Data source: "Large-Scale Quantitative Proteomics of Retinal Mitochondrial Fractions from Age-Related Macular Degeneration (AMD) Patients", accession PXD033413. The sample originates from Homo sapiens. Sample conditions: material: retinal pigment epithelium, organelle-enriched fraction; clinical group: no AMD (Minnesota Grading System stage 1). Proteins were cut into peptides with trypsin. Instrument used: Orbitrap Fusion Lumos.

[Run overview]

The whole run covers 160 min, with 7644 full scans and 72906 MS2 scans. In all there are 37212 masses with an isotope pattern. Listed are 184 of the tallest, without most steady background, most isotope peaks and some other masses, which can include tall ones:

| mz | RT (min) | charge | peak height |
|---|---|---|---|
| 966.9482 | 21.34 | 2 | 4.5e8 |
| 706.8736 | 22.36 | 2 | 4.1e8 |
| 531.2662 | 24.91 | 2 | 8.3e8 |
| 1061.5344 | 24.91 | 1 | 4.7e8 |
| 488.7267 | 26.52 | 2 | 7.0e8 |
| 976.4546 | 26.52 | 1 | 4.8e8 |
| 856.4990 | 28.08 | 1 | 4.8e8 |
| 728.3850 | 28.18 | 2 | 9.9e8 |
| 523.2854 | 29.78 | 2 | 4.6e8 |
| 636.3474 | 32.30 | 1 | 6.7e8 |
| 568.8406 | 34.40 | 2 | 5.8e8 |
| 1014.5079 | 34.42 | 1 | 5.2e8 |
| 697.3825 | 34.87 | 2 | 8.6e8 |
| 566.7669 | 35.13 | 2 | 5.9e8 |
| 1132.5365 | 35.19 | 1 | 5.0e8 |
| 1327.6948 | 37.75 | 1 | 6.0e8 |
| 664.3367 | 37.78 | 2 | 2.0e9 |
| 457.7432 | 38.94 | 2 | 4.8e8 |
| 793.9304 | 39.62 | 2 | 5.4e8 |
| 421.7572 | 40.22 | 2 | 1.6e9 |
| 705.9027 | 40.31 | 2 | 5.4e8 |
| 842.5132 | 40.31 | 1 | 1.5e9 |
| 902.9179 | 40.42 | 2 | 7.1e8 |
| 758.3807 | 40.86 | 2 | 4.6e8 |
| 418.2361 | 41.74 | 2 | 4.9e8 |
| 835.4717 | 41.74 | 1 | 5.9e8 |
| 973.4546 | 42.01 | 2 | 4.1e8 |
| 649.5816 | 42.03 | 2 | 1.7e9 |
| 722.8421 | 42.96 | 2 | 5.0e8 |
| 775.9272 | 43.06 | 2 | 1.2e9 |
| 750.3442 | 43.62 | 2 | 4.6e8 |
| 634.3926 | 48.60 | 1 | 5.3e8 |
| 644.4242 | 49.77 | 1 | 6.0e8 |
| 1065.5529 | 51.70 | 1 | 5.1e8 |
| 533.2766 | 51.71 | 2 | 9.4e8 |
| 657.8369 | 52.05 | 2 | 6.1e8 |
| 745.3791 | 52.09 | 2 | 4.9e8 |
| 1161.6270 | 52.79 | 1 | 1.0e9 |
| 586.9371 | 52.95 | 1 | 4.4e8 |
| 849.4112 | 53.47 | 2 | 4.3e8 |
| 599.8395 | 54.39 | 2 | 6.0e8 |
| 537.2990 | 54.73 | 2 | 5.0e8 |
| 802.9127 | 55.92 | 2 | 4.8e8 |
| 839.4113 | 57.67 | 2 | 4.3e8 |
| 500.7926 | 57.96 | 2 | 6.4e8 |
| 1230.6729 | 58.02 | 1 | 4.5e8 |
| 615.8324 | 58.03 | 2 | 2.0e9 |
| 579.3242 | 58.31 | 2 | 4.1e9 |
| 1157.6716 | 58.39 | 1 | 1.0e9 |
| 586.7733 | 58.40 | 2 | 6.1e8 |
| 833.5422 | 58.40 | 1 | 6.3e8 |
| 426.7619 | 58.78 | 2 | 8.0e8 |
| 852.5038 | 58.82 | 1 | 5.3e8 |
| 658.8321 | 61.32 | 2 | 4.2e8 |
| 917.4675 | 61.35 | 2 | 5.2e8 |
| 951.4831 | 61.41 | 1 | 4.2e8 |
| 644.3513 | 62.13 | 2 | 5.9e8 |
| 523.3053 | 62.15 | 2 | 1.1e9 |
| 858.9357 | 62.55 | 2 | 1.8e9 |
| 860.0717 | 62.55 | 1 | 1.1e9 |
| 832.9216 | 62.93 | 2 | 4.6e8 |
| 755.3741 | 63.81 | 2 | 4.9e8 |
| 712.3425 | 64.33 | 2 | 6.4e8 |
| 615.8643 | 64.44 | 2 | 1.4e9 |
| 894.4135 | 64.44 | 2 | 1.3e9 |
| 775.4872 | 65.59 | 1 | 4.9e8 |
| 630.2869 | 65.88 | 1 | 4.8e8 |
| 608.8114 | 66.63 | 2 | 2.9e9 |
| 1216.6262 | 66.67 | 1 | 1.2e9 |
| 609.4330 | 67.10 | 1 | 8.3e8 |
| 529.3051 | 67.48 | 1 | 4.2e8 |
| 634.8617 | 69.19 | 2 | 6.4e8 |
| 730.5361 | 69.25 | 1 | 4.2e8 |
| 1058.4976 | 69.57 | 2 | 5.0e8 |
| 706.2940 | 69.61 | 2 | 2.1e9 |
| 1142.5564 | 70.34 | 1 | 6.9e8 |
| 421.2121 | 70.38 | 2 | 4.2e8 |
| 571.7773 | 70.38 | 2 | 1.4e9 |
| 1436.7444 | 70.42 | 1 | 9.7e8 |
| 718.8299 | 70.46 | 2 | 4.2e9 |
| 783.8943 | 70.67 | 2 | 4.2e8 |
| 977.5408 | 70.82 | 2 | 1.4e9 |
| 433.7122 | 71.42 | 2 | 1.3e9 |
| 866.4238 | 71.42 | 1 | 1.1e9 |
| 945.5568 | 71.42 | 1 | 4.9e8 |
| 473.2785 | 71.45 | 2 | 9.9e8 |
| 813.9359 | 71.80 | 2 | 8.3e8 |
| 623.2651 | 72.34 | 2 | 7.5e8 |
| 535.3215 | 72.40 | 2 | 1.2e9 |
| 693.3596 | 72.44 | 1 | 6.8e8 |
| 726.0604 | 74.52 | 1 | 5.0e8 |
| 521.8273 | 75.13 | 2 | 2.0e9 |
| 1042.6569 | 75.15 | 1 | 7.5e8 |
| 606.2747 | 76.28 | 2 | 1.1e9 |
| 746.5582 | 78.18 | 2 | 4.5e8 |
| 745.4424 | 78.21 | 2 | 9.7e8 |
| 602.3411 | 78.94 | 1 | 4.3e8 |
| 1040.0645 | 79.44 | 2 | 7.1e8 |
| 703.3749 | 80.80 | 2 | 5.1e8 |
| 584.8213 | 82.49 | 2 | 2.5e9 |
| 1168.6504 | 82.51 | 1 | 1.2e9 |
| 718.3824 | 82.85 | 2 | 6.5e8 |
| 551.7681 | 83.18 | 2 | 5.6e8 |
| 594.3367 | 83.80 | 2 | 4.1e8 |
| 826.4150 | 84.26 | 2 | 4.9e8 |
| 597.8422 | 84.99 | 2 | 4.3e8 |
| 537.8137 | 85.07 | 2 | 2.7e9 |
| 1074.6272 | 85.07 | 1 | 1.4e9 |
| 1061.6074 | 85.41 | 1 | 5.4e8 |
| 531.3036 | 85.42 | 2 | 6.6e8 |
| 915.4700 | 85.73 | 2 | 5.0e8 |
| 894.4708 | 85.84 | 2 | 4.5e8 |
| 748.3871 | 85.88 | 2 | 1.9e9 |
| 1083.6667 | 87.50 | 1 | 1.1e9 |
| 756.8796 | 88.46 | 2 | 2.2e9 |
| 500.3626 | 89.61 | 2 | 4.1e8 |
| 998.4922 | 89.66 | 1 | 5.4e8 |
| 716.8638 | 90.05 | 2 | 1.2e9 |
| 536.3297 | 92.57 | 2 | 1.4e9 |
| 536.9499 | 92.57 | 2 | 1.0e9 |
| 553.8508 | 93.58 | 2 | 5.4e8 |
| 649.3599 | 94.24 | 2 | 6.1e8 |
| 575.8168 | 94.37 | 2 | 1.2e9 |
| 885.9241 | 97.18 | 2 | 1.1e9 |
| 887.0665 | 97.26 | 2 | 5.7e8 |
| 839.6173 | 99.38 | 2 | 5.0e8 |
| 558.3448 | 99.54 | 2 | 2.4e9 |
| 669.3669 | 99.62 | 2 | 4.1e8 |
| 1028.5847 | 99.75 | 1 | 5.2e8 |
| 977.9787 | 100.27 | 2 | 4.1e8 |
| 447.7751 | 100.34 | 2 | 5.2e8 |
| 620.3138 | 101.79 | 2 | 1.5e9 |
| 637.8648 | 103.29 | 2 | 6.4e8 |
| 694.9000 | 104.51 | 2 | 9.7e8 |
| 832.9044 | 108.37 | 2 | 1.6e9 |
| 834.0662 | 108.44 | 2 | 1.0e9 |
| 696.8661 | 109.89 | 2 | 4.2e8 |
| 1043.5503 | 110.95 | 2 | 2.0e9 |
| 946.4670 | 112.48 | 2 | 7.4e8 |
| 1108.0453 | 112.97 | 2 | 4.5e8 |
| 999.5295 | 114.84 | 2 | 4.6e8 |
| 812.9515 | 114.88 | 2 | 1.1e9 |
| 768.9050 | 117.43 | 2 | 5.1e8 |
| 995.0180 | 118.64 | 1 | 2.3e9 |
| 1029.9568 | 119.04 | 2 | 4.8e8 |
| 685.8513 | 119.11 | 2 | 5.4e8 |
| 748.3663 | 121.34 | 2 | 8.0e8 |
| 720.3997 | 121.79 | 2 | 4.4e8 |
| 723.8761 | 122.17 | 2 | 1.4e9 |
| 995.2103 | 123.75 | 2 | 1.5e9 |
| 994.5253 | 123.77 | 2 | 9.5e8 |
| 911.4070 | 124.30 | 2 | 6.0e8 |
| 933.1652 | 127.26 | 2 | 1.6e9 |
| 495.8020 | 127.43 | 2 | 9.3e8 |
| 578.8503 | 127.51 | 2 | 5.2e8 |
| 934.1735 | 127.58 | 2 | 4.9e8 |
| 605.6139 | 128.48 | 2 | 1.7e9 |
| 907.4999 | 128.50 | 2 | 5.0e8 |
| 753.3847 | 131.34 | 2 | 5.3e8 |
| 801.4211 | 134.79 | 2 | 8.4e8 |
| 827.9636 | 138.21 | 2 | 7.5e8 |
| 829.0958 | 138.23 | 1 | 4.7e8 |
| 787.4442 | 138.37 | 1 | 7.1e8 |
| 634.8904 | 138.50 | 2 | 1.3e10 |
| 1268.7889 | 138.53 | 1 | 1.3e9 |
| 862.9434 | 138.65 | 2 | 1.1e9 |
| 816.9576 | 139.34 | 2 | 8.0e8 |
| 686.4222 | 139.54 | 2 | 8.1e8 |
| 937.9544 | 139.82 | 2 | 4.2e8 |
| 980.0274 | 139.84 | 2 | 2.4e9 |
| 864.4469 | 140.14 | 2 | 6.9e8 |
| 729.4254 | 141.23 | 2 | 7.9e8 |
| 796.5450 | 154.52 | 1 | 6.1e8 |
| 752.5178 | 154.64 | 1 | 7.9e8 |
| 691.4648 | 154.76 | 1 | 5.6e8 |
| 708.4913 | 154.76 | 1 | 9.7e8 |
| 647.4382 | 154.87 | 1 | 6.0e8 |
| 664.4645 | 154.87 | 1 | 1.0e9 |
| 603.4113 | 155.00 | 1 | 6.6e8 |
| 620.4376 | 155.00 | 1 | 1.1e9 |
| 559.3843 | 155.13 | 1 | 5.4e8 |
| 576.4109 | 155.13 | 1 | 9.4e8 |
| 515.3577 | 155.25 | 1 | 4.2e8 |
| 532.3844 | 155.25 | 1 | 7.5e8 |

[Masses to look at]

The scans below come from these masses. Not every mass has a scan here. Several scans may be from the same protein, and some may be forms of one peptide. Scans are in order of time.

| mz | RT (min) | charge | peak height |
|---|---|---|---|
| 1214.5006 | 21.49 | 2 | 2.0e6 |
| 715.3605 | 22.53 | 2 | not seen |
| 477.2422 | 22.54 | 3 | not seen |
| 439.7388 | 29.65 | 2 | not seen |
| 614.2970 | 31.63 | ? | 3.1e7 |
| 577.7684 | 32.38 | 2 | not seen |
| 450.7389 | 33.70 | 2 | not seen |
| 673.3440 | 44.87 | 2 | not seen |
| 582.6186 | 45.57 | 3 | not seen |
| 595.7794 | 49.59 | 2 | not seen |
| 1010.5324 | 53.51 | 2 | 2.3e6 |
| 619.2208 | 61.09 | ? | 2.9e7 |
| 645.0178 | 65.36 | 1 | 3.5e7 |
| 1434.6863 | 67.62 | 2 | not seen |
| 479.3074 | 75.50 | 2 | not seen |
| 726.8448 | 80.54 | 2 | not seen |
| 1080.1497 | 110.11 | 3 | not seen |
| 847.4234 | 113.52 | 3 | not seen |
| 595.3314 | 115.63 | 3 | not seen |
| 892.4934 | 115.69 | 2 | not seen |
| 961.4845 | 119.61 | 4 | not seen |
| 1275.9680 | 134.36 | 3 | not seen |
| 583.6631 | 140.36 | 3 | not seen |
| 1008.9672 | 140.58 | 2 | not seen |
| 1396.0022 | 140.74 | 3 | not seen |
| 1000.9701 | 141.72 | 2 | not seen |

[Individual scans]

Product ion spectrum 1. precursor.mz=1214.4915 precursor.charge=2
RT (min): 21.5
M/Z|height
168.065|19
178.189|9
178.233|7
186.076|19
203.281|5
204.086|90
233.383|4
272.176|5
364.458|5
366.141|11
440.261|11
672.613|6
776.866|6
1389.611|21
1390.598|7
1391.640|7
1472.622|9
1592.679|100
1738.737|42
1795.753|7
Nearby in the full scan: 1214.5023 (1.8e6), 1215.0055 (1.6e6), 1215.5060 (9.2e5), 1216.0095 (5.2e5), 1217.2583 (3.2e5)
Assignments: none made
Plausible peptides: unidentified

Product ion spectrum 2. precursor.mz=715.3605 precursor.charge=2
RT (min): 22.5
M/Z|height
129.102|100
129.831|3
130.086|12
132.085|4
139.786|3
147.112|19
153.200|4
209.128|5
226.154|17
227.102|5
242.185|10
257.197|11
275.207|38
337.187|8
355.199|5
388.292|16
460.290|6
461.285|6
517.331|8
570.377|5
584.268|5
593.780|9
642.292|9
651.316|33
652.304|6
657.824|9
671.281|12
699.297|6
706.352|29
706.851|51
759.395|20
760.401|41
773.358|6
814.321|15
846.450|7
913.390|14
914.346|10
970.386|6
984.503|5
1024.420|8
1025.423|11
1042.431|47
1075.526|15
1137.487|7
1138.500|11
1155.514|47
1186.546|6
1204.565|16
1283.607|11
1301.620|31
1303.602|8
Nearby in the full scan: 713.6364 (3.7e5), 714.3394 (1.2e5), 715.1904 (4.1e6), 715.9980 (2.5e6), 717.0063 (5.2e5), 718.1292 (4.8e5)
Assignments: y1-H2O+ at 129.102, y1-NH3+ at 130.086, y1+ at 147.112, b2-NH3+ at 209.128, b2+ at 226.154, internal PE at 227.102, internal IK at 242.185, y2-H2O+ at 257.197, y2+ at 275.207, b3-H2O+ at 337.187, b3+ at 355.199, y3+ at 388.292, y4+ at 517.331, b5+ at 584.268, y10-H2O++ at 593.780, y11++ at 651.316, b6+ at 699.297, precursor-H2O++ at 706.352, precursor-NH3++ at 706.851, b7+ at 814.321, y7+ at 846.450, b8+ at 913.390, b9-H2O+ at 1024.420, b9-H2O+ iso1 at 1025.423, b9+ at 1042.431, y9+ at 1075.526, b10-NH3+ at 1138.500, b10+ at 1155.514, y10-H2O+ at 1186.546, y10+ at 1204.565, b11+ at 1283.607, y11+ at 1301.620
Plausible peptides:
1) KPENDDDVEIKK, probability 99%

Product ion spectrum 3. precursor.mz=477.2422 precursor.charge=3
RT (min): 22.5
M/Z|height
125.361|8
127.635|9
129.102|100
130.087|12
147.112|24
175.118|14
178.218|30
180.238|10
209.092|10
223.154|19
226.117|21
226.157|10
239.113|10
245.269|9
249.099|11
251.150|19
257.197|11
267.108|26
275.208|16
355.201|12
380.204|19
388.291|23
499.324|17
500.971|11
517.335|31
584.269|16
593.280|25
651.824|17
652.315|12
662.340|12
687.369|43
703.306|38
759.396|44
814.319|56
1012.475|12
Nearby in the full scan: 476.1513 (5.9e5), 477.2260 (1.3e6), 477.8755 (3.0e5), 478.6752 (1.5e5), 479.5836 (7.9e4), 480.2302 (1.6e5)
Same neutral mass as scan 2, in a different charge state and at about the same time. Shared peaks include that scan's b2+, b3+, b5+, b7+, y1+, y2+, y3+ and y4+.
Assignments: y1-H2O+ at 129.102, y1-NH3+ at 130.087, y1+ at 147.112, b4-H2O++ at 226.117, b2+ at 226.157, y2-H2O+ at 257.197, y2+ at 275.208, b3+ at 355.201, y3+ at 388.291, y4-H2O+ at 499.324, y4+ at 517.335, b5+ at 584.269, b7+ at 814.319
Plausible peptides:
1) KPENDDDVEIKK, probability 99%

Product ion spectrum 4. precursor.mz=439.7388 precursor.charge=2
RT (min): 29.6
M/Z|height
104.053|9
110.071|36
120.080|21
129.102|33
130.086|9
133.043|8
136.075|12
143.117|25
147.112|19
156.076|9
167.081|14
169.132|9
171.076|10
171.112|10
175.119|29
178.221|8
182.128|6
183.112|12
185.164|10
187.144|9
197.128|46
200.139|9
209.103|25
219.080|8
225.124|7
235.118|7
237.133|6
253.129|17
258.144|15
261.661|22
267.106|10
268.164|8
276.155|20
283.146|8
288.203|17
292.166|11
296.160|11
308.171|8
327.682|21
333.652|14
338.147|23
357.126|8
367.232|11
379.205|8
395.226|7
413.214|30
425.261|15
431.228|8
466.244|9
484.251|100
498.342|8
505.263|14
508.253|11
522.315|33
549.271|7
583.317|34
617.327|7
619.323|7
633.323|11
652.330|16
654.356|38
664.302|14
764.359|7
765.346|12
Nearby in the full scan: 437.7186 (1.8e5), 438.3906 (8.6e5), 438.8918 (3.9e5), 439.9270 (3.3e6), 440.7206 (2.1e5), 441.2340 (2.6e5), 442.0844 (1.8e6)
Assignments: immonium H at 110.071, y1-H2O+ at 129.102, y1-NH3+ at 130.086, internal AV-CO at 143.117, y1+ at 147.112, internal AV at 171.112, a2+ at 197.128, internal AH at 209.103, b2+ at 225.124, y2-H2O+ at 258.144, internal HE at 267.106, a3+ at 268.164, y2+ at 276.155, y5++ at 292.166, b3+ at 296.160, internal VAH at 308.171, y6++ at 327.682, internal AHE at 338.147, a4+ at 367.232, b4+ at 395.226, y3+ at 413.214, precursor-NH3++ at 431.228, y4-H2O+ at 466.244, y4+ at 484.251, y5+ at 583.317, y6+ at 654.356
Plausible peptides:
1) (pyro)-QLAVAHEK, probability 99%

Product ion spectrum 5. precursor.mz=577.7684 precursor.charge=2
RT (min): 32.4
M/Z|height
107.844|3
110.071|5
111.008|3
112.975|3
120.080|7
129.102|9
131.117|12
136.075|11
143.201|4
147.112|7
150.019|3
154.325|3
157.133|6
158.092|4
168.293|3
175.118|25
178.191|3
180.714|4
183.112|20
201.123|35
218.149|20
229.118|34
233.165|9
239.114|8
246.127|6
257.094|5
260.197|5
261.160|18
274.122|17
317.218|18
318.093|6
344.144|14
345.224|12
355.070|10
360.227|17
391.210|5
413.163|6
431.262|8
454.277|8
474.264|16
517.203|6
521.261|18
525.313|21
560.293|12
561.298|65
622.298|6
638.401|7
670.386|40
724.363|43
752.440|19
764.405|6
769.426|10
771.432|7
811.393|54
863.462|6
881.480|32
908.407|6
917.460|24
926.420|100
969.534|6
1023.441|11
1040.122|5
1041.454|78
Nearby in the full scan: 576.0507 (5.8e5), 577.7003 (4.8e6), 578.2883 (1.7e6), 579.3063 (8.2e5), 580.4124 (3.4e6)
Assignments: immonium Y at 136.075, y1-NH3+ at 158.092, y1+ at 175.118, a2+ at 201.123, b2+ at 229.118, internal DDS at 318.093, b3+ at 344.144, y3+ at 345.224, b4-H2O+ at 413.163, y4+ at 474.264, y5+ at 561.298, y6+ at 724.363, y7+ at 811.393, y8-H2O+ at 908.407, y8+ at 926.420, y9-H2O+ at 1023.441, y9+ at 1041.454
Plausible peptides:
1) LDDSYSEAVR, probability 99%
Likely co-fragmented peptide: LC(cam)ENIAGHLK (2+, m/z 577.80): y1+ at 147.112, y2+ at 260.197, b2+ at 274.122, y4+ at 454.277, b4+ at 517.203, y5+ at 525.313, y6+ at 638.401, y7+ at 752.440, y8+ at 881.480

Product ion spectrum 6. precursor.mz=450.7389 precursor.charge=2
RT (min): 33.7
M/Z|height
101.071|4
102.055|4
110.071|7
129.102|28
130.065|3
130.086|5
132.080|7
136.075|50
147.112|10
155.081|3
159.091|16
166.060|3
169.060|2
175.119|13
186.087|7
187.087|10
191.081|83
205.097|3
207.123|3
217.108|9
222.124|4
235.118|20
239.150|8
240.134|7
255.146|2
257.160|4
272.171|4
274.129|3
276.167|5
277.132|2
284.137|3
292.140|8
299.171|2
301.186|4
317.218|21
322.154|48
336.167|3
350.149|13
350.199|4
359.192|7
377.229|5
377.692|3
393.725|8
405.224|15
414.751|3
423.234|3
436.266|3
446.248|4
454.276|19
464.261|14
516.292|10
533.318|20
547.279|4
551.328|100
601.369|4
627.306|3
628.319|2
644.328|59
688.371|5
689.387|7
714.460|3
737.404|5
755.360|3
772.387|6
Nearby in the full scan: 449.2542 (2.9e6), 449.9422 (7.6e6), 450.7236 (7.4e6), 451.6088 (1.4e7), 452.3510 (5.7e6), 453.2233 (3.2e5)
Assignments: immonium H at 110.071, y1-H2O+ at 129.102, y1-NH3+ at 130.086, immonium Y at 136.075, y1+ at 147.112, immonium W at 159.091, internal PH-CO at 207.123, internal PH at 235.118, y5++ at 276.167, internal WP at 284.137, internal PHG at 292.140, y3+ at 317.218, a2+ at 322.154, b2+ at 350.149, internal PHGL at 405.224, y4-H2O+ at 436.266, y4+ at 454.276, y5+ at 551.328, y6+ at 737.404
Plausible peptides:
1) YWPHGLK, probability 99%

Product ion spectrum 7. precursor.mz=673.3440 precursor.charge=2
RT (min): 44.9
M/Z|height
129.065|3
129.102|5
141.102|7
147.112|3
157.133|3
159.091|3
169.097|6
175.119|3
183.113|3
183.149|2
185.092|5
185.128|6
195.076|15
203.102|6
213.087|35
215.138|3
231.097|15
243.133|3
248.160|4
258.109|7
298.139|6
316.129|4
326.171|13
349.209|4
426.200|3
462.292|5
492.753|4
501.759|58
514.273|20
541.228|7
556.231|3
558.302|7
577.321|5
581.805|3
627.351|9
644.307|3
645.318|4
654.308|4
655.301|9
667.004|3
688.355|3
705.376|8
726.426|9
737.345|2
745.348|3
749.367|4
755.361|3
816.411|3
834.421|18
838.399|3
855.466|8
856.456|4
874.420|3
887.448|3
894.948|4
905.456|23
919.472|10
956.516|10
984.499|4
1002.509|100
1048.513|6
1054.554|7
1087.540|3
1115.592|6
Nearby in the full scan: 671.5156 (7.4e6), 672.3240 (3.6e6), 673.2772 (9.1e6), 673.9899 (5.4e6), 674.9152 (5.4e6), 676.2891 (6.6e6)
Assignments: y1-H2O+ at 129.102, internal PA-CO at 141.102, y1+ at 147.112, internal PA at 169.097, a2+ at 203.102, b2-H2O+ at 213.087, internal TL at 215.138, b2+ at 231.097, y2+ at 248.160, internal PAE at 298.139, b3-H2O+ at 326.171, y3+ at 349.209, internal PAEQ at 426.200, y4+ at 462.292, y9-H2O++ at 492.753, y9++ at 501.759, internal PAEQD at 541.228, y10++ at 558.302, y5+ at 577.321, internal PAEQDL at 654.308, y6-NH3+ at 688.355, y6+ at 705.376, y7-H2O+ at 816.411, y7+ at 834.421, y8-H2O+ at 887.448, y8+ at 905.456, y9-H2O+ at 984.499, y9+ at 1002.509, y10+ at 1115.592
Plausible peptides:
1) ETLPAEQDLTTK, probability 99%
Likely co-fragmented peptide: AGEMTEVLPNQR (2+, m/z 672.83): b2+ at 129.065, y1+ at 175.119, b3+ at 258.109, y4+ at 514.273, y6+ at 726.426, y7+ at 855.466, y8+ at 956.516

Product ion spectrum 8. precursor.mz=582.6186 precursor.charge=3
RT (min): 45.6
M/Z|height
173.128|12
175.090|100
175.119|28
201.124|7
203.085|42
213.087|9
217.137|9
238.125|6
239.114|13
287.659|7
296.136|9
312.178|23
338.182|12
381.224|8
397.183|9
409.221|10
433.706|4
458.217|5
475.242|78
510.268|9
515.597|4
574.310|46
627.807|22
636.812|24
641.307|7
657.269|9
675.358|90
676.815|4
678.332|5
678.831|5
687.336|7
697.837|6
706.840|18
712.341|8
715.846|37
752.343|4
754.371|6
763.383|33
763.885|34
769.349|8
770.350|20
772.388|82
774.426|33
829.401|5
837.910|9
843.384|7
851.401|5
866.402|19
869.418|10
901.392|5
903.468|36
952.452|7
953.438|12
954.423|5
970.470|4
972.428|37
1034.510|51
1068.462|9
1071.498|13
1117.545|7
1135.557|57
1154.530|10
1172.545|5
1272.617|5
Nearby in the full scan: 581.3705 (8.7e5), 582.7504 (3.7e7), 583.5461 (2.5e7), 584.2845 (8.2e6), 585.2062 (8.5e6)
Assignments: internal VT-CO at 173.128, a2+ at 175.090, y1+ at 175.119, internal VT at 201.124, b2+ at 203.085, y3++ at 238.125, internal TH at 239.114, y4++ at 287.659, internal GTH at 296.136, y2+ at 312.178, y5++ at 338.182, internal GTHT at 397.183, internal LGTH at 409.221, y3-NH3+ at 458.217, y3+ at 475.242, y4+ at 574.310, y10-H2O++ at 627.807, y10++ at 636.812, y5+ at 675.358, y11-H2O++ at 678.332, y11-H2O++ iso1 at 678.831, y11++ at 687.336, y12-H2O++ at 706.840, b7+ at 712.341, y12++ at 715.846, y13-H2O++ at 763.383, y13-H2O++ iso1 at 763.885, y13++ at 772.388, y6+ at 774.426, y14-NH3++ at 829.401, y14++ at 837.910, b8+ at 843.384, y7+ at 903.468, b9-H2O+ at 954.423, b9+ at 972.428, y8+ at 1034.510, b10+ at 1071.498, y9-H2O+ at 1117.545, y9+ at 1135.557, b11-H2O+ at 1154.530, b11+ at 1172.545, y10+ at 1272.617
Plausible peptides:
1) AMLGTHTMEVTVYHR, probability 99%

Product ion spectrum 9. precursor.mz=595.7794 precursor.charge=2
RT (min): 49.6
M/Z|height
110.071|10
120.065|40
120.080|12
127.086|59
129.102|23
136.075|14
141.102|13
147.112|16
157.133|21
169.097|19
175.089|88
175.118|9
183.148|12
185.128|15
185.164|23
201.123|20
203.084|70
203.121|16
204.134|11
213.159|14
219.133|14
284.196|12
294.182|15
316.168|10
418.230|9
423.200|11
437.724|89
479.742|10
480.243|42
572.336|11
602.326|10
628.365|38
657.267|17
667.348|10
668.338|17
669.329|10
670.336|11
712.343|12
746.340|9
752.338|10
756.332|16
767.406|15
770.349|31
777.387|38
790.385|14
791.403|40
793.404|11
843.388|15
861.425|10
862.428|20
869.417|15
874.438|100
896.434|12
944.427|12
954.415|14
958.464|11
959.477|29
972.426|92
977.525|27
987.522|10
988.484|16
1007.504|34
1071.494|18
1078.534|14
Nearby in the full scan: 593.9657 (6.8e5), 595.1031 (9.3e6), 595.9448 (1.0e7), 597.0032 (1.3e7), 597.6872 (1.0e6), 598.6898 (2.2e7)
Relative to scan 8, the neutral mass is about 555.29 Da lighter. The peaks in common include that scan's b2+, b7+, b8+, b9+ and b10+. Shifted by that mass: that scan's y5+ to 120.065 (y1+ here), y6+ to 219.133 (y2+ here).
Assignments: immonium H at 110.071, y1+ at 120.065, a2+ at 175.089, y2-H2O+ at 201.123, b2+ at 203.084, y2+ at 219.133, b3+ at 316.168, b7+ at 712.343, b8+ at 843.388, a9+ at 944.427, b9-H2O+ at 954.415, b9+ at 972.426, y9+ at 988.484, b10+ at 1071.494
Plausible peptides:
1) AMLGTHTMEVT, probability 99%

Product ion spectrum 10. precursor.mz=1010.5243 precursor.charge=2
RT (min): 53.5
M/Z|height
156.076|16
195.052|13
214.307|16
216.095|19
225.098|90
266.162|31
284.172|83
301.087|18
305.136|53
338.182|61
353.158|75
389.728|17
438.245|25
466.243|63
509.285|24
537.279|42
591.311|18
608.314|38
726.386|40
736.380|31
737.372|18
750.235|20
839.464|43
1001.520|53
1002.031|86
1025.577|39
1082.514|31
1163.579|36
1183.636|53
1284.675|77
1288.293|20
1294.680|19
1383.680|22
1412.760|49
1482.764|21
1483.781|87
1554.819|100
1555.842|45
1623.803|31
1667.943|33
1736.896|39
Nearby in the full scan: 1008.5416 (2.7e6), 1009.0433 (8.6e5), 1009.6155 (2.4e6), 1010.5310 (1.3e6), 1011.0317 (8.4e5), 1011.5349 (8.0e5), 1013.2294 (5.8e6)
Assignments: b2+ at 225.098, y2-H2O+ at 266.162, y2+ at 284.172, b3+ at 353.158, a4+ at 438.245, b4+ at 466.243, a5+ at 509.285, b5+ at 537.279, b12++ at 591.311, b6+ at 608.314, y6+ at 726.386, b7+ at 736.380, y7+ at 839.464, precursor-H2O++ at 1001.520, precursor-NH3++ at 1002.031, y9+ at 1025.577, b11+ at 1082.514, b12-H2O+ at 1163.579, y11+ at 1183.636, y12+ at 1284.675, b13+ at 1294.680, y13+ at 1412.760, y14+ at 1483.781, y15+ at 1554.819, b16+ at 1623.803, b17+ at 1736.896
Plausible peptides:
1) HSQIAAQTSASVLAEELHK, probability 99%

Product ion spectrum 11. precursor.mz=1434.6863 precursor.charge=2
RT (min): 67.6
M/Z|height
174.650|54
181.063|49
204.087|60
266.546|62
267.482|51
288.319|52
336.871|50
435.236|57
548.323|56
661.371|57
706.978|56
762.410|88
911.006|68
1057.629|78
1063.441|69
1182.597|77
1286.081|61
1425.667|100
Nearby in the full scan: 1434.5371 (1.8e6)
Assignments: b4+ at 435.236, b5+ at 548.323, b7+ at 762.410, y9+ at 1182.597, precursor-NH3++ at 1425.667
Plausible peptides:
1) VPTHIVDYSEAEQTDEELREEIHK with an M+1 precursor, probability 60%
2) none of these, probability 40%

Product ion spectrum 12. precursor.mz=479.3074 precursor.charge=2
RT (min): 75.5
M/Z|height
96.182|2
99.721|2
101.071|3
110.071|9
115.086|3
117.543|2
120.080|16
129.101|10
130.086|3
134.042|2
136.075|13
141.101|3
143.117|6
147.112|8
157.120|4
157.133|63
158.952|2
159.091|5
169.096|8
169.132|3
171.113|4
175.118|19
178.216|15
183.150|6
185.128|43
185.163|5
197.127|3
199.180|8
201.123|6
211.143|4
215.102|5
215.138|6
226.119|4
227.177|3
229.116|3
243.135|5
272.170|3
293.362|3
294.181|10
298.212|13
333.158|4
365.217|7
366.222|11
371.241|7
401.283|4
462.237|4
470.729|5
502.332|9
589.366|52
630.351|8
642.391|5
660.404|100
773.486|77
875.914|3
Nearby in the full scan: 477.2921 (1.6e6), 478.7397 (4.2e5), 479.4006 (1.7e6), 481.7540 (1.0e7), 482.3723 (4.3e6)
Assignments: a2+ at 157.133, y1+ at 175.118, b2+ at 185.128, internal TI-H2O at 197.127, internal TI at 215.138, b3+ at 298.212, y3+ at 401.283, y4+ at 502.332, y5+ at 589.366, y6-H2O+ at 642.391, y6+ at 660.404, y7+ at 773.486
Plausible peptides:
1) ALIASTILR, probability 99%

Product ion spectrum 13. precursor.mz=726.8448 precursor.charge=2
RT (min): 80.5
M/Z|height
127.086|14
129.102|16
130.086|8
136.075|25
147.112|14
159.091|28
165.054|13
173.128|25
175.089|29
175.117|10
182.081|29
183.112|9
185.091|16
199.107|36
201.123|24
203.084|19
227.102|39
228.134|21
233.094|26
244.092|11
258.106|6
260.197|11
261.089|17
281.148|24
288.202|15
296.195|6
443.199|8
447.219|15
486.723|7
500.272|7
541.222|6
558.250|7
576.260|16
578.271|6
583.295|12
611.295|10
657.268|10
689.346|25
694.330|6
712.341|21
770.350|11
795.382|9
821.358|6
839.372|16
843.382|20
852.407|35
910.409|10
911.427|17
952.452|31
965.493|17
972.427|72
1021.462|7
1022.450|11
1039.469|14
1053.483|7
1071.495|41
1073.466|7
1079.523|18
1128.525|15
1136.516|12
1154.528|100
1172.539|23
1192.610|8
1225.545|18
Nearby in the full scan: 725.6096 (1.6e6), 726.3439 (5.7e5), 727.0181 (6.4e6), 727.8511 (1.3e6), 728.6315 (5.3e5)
Compared with scan 9, the neutral mass is about 262.13 Da heavier. Shared peaks include that scan's b2+, b7+, b8+, b9+ and b10+.
Assignments: immonium Y at 136.075, a2+ at 175.089, y1+ at 182.081, b2+ at 203.084, y2+ at 281.148, b6+ at 611.295, b7-H2O+ at 694.330, b7+ at 712.341, b8+ at 843.382, b9+ at 972.427, b10-H2O+ at 1053.483, b10+ at 1071.495, b11-H2O+ at 1154.528, b11+ at 1172.539
Plausible peptides:
1) AMLGTHTMEVTVY, probability 99%

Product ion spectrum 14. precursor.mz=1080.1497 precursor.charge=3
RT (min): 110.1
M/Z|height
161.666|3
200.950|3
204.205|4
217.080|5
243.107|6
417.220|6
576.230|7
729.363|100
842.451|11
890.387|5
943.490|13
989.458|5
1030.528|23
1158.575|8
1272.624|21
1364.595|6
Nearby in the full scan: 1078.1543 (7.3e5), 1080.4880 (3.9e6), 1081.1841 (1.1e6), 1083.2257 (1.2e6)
Assignments: internal DT at 217.080, internal NQ at 243.107, y3+ at 417.220, b5+ at 576.230, y6+ at 729.363, y7+ at 842.451, b8+ at 890.387, y8+ at 943.490, b9+ at 989.458, y9+ at 1030.528, y10+ at 1158.575, y11+ at 1272.624
Plausible peptides:
1) TPDDFLNSVDEMDTGDTINQSTLPSQQNR, probability 90%

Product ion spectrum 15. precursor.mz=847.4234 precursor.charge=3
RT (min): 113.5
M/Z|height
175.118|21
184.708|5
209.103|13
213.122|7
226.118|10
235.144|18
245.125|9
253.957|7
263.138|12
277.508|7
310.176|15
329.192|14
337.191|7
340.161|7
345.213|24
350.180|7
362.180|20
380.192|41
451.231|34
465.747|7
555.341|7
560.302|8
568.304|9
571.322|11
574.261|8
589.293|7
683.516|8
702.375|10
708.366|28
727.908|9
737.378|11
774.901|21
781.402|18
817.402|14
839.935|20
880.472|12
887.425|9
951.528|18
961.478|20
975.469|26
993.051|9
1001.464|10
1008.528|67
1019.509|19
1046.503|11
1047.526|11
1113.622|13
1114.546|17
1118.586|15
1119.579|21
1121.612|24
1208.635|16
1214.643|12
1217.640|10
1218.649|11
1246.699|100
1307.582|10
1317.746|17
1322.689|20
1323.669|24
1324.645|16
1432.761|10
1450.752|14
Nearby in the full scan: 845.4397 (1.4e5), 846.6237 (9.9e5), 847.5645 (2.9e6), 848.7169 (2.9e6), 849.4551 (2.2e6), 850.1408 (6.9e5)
Assignments: y1+ at 175.118, y5+ at 589.293, y6+ at 702.375, b6+ at 708.366, y7+ at 817.402, y9+ at 975.469, b9+ at 1019.509, y10+ at 1046.503, b10+ at 1118.586, b11+ at 1217.640, b11+ iso1 at 1218.649
Plausible peptides:
1) SLQEHLPDVVVYNAGTDILEGDR, probability 90%

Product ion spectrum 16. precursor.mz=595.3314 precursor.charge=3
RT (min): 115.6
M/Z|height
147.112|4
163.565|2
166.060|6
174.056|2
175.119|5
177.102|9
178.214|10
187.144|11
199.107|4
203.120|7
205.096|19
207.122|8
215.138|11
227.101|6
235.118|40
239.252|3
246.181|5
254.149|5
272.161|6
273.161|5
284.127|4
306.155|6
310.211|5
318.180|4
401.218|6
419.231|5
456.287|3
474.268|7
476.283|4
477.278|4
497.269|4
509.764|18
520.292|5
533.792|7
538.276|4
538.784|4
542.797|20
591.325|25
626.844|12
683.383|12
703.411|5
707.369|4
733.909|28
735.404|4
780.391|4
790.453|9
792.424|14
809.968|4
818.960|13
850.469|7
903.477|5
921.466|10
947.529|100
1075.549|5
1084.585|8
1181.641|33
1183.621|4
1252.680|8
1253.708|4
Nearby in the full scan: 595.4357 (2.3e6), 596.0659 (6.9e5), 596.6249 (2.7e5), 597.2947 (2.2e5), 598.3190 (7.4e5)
Assignments: y1+ at 175.119, a2+ at 177.102, internal LT-CO at 187.144, b2+ at 205.096, internal PH-CO at 207.122, internal LT at 215.138, internal PH at 235.118, internal GLT-H2O at 254.149, internal GLT at 272.161, internal APH at 306.155, b3+ at 318.180, b4-H2O+ at 401.218, b4+ at 419.231, y8++ at 474.268, y4+ at 476.283, y9-H2O++ at 533.792, y9++ at 542.797, y10++ at 591.325, y11++ at 626.844, y12++ at 683.383, y6+ at 703.411, y13++ at 733.909, y14++ at 790.453, y15++ at 818.960, y7+ at 850.469, y8+ at 947.529, y9+ at 1084.585, y10+ at 1181.641, y11+ at 1252.680
Plausible peptides:
1) FGLTLAPHPFNITISR, probability 99%

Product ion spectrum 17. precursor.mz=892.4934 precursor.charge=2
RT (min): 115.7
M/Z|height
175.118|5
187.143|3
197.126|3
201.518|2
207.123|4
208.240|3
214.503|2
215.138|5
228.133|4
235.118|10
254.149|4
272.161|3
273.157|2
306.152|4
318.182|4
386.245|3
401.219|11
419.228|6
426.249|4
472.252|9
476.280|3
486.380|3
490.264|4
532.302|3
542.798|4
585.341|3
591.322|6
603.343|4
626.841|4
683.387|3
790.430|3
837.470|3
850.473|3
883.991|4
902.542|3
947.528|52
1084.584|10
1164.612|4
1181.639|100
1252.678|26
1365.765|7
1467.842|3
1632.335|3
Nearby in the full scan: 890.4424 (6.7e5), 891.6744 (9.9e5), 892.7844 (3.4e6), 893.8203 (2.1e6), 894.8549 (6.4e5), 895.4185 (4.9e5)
The same neutral mass as scan 16, in a different charge state and at about the same time. Shared peaks include scan 16's y8+, y9+, y9++, y10+, y10++, y11+, y11++ and y12++.
Assignments: y1+ at 175.118, internal LT-CO at 187.143, internal LT-H2O at 197.126, internal PH-CO at 207.123, internal LT at 215.138, internal NI at 228.133, internal PH at 235.118, internal GLT-H2O at 254.149, internal GLT at 272.161, b3+ at 318.182, b4-H2O+ at 401.219, b4+ at 419.228, internal PFNI at 472.252, y4+ at 476.280, y9++ at 542.798, b6-H2O+ at 585.341, y10++ at 591.322, b6+ at 603.343, y11++ at 626.841, y12++ at 683.387, b8+ at 837.470, y7+ at 850.473, precursor-NH3++ at 883.991, y8+ at 947.528, y9+ at 1084.584, y10-NH3+ at 1164.612, y10+ at 1181.639, y11+ at 1252.678, y12+ at 1365.765
Plausible peptides:
1) FGLTLAPHPFNITISR, probability 99%

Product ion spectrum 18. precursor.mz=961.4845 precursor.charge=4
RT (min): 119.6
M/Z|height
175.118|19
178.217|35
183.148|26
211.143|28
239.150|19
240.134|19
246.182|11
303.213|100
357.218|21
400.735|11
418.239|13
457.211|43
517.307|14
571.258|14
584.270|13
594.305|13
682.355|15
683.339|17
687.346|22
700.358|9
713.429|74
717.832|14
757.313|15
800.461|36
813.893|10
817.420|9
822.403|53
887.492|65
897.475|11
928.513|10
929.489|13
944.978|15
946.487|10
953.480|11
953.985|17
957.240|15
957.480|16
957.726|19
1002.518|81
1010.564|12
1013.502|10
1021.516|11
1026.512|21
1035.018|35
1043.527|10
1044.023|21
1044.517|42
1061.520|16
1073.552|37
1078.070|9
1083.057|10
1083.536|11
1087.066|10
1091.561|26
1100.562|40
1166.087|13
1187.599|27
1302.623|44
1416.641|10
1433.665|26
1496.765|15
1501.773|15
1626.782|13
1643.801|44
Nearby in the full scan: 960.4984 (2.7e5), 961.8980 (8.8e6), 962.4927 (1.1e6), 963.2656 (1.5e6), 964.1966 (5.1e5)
Assignments: y1+ at 175.118, internal PL-CO at 183.148, internal PL at 211.143, b2-H2O+ at 239.150, b2-NH3+ at 240.134, y2+ at 303.213, y6++ at 357.218, y7++ at 400.735, y3+ at 418.239, internal PLMD at 457.211, y4+ at 517.307, b5-NH3+ at 584.270, y11++ at 594.305, b6-H2O+ at 682.355, b6-NH3+ at 683.339, b6+ at 700.358, y6+ at 713.429, y7+ at 800.461, y15-NH3++ at 813.893, b14-NH3++ at 817.420, y15++ at 822.403, y8+ at 887.492, b8+ at 946.487, b17-H2O++ at 953.480, b17-NH3++ at 953.985, y9+ at 1002.518, b18-H2O++ at 1035.018, b18++ at 1044.023, b18++ iso1 at 1044.517, b9+ at 1061.520, y10+ at 1073.552, b19-H2O++ at 1091.561, b19++ at 1100.562, y11+ at 1187.599, y12+ at 1302.623, y13-NH3+ at 1416.641, y13+ at 1433.665, b13-NH3+ at 1496.765, y15-NH3+ at 1626.782, y15+ at 1643.801
Plausible peptides:
1) QKTENVFVDEPLIHATTYIPLMDNADSSPVVDKR, probability 99%

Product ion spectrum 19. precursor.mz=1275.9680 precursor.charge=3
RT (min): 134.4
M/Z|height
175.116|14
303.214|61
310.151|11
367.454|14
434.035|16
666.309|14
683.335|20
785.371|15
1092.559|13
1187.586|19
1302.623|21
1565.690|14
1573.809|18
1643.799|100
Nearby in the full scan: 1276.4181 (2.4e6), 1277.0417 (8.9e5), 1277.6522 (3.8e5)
Against scan 18, this peptide measures about 17.03 Da lighter. Recurring here: that scan's y1+, y2+, y11+, y12+ and y15+. Shifted by that mass: scan 18's b6+ to 683.335.
Assignments: y1+ at 175.116, y2+ at 303.214, internal HAT at 310.151, b6-NH3+ at 666.309, b6+ at 683.335, y11+ at 1187.586, y12+ at 1302.623, y15+ at 1643.799
Plausible peptides:
1) (pyro)-QKTENVFVDEPLIHATTYIPLMDNADSSPVVDKR, probability 60%
2) none of these, probability 40%

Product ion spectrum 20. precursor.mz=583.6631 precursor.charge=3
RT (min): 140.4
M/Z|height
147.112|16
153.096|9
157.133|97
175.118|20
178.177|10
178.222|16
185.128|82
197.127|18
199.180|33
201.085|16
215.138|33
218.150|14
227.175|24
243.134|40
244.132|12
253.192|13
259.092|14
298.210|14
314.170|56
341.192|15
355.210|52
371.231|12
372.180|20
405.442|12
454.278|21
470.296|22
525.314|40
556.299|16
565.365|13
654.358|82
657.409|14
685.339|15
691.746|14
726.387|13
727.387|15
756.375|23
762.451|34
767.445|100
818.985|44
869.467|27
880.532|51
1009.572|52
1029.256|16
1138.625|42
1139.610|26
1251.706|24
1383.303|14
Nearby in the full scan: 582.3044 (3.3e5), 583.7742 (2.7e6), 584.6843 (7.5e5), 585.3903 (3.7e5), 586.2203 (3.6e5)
Assignments: y1+ at 147.112, a2+ at 157.133, b2+ at 185.128, internal LL-CO at 199.180, internal AE at 201.085, internal EL-CO at 215.138, y2+ at 218.150, internal LL at 227.175, internal EL at 243.134, internal EE at 259.092, b3+ at 298.210, internal LAE at 314.170, y3+ at 355.210, internal ELE at 372.180, y4+ at 454.278, y5+ at 525.314, y6+ at 654.358, y13++ at 726.387, y7+ at 767.445, b8+ at 869.467, y8+ at 880.532, y9+ at 1009.572, y10+ at 1138.625, y11+ at 1251.706
Plausible peptides:
1) LALAELEELLEAVHAK, probability 99%

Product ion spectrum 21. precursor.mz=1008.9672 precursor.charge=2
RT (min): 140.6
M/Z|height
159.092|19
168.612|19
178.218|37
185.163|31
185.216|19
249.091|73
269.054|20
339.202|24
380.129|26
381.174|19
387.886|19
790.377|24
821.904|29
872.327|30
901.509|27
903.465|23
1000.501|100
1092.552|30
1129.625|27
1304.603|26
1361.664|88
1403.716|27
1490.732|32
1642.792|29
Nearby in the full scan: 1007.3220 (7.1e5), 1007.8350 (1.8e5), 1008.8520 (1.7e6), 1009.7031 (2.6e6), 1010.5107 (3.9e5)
Assignments: b2+ at 249.091, b3+ at 380.129, y12+ at 1403.716, y13+ at 1490.732
Plausible peptides:
1) TM(ox)MFSEDEALC(cam)VVDLLK, probability 85%
2) none of these, probability 15%

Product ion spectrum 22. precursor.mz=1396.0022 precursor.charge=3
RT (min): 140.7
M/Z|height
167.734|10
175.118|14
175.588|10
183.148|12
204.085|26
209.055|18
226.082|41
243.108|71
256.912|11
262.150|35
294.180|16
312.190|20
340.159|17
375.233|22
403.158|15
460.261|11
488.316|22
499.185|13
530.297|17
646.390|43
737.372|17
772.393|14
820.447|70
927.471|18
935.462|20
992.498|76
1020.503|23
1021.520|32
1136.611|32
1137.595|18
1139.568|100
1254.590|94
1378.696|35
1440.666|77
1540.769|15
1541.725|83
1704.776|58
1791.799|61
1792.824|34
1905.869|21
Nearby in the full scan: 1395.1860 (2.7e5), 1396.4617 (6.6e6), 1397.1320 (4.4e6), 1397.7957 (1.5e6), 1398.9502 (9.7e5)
Assignments: y1+ at 175.118, b2-NH3+ at 226.082, b2+ at 243.108, y2+ at 262.150, internal PLT-H2O at 294.180, internal PLT at 312.190, b3+ at 340.159, y3+ at 375.233, internal TWD at 403.158, y4+ at 488.316, internal PLTFA at 530.297, y6+ at 646.390, b7+ at 772.393, y8+ at 820.447, y9+ at 935.462, y10+ at 992.498, y11+ at 1139.568, y12+ at 1254.590, b12+ at 1378.696, y13+ at 1440.666, y14+ at 1541.725, y15+ at 1704.776, y16+ at 1791.799
Plausible peptides:
1) NQPLTFALQLHDPSGYLAEADLSYTWDFGDSSGTLISR, probability 90%

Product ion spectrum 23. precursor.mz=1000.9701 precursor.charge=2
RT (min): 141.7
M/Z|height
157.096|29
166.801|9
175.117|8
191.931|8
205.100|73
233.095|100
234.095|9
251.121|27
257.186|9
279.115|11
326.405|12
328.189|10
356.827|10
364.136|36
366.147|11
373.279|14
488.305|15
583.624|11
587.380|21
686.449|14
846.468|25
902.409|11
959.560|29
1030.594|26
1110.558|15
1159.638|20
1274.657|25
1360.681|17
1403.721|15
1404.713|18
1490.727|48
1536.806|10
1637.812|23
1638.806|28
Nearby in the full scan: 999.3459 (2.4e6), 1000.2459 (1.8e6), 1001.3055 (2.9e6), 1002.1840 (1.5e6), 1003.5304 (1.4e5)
Compared with scan 21, the neutral mass is about 15.99 Da lighter. Shared peaks include that scan's y12+ and y13+. Moved by the same mass: scan 21's b2+ to 233.095, b3+ to 364.136.
Assignments: a2+ at 205.100, b2+ at 233.095, internal MF-CO at 251.121, internal MF at 279.115, internal VDL at 328.189, b3+ at 364.136, internal MFS at 366.147, y3+ at 373.279, y4+ at 488.305, y5+ at 587.380, y6+ at 686.449, y7+ at 846.468, y8+ at 959.560, y9+ at 1030.594, y10+ at 1159.638, y11+ at 1274.657, y12+ at 1403.721, y12+ iso1 at 1404.713, y13+ at 1490.727, y14+ at 1637.812, y14+ iso1 at 1638.806
Plausible peptides:
1) TMMFSEDEALC(cam)VVDLLK, probability 99%

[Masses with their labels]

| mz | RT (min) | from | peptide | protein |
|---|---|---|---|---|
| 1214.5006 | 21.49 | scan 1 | not assigned | - |
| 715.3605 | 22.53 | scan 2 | KPENDDDVEIKK | SLC39A6 |
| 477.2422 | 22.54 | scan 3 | KPENDDDVEIKK | SLC39A6 |
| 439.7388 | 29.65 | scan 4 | (pyro)-QLAVAHEK | ETFDH |
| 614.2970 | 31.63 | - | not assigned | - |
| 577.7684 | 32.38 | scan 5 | LDDSYSEAVR | KTN1 |
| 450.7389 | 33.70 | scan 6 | YWPHGLK | OPN1MW2 (or a close relative) |
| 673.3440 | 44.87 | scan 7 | ETLPAEQDLTTK | PSMA1 |
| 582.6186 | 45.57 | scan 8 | AMLGTHTMEVTVYHR | PMEL |
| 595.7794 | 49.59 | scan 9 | AMLGTHTMEVT | PMEL |
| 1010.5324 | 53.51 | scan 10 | HSQIAAQTSASVLAEELHK | KTN1 |
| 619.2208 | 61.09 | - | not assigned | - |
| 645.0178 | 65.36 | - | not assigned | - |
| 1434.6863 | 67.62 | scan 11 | VPTHIVDYSEAEQTDEELREEIHK with an M+1 precursor (uncertain) | RHOT2, if the peptide is right |
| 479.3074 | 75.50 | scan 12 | ALIASTILR | ITPR1 |
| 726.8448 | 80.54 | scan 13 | AMLGTHTMEVTVY | PMEL |
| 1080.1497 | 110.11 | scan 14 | TPDDFLNSVDEMDTGDTINQSTLPSQQNR | YAP1 |
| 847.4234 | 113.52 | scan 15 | SLQEHLPDVVVYNAGTDILEGDR | HDAC11 |
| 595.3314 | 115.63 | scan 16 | FGLTLAPHPFNITISR | CYP2U1 |
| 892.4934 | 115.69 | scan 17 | FGLTLAPHPFNITISR | CYP2U1 |
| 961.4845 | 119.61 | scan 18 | QKTENVFVDEPLIHATTYIPLMDNADSSPVVDKR | KTN1 |
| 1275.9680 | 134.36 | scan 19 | (pyro)-QKTENVFVDEPLIHATTYIPLMDNADSSPVVDKR (uncertain) | KTN1, if the peptide is right |
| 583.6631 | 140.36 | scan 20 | LALAELEELLEAVHAK | SZT2 |
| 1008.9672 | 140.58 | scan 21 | TM(ox)MFSEDEALC(cam)VVDLLK | KTN1 |
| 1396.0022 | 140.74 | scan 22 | NQPLTFALQLHDPSGYLAEADLSYTWDFGDSSGTLISR | PMEL |
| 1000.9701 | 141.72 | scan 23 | TMMFSEDEALC(cam)VVDLLK | KTN1 |

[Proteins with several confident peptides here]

- Scans 5, 10, 18, 21 and 23: 4 peptides of Kinectin (KTN1, Q86UP2). These scans cover residues 216-249, 293-309, 589-607 and 1241-1250 of its 1357 residues. Scan 19 may belong here too.
- Scans 8, 9, 13 and 22: 4 peptides of Melanocyte protein PMEL (PMEL, P40967). These scans cover residues 177-191 and 235-272 of its 661 residues.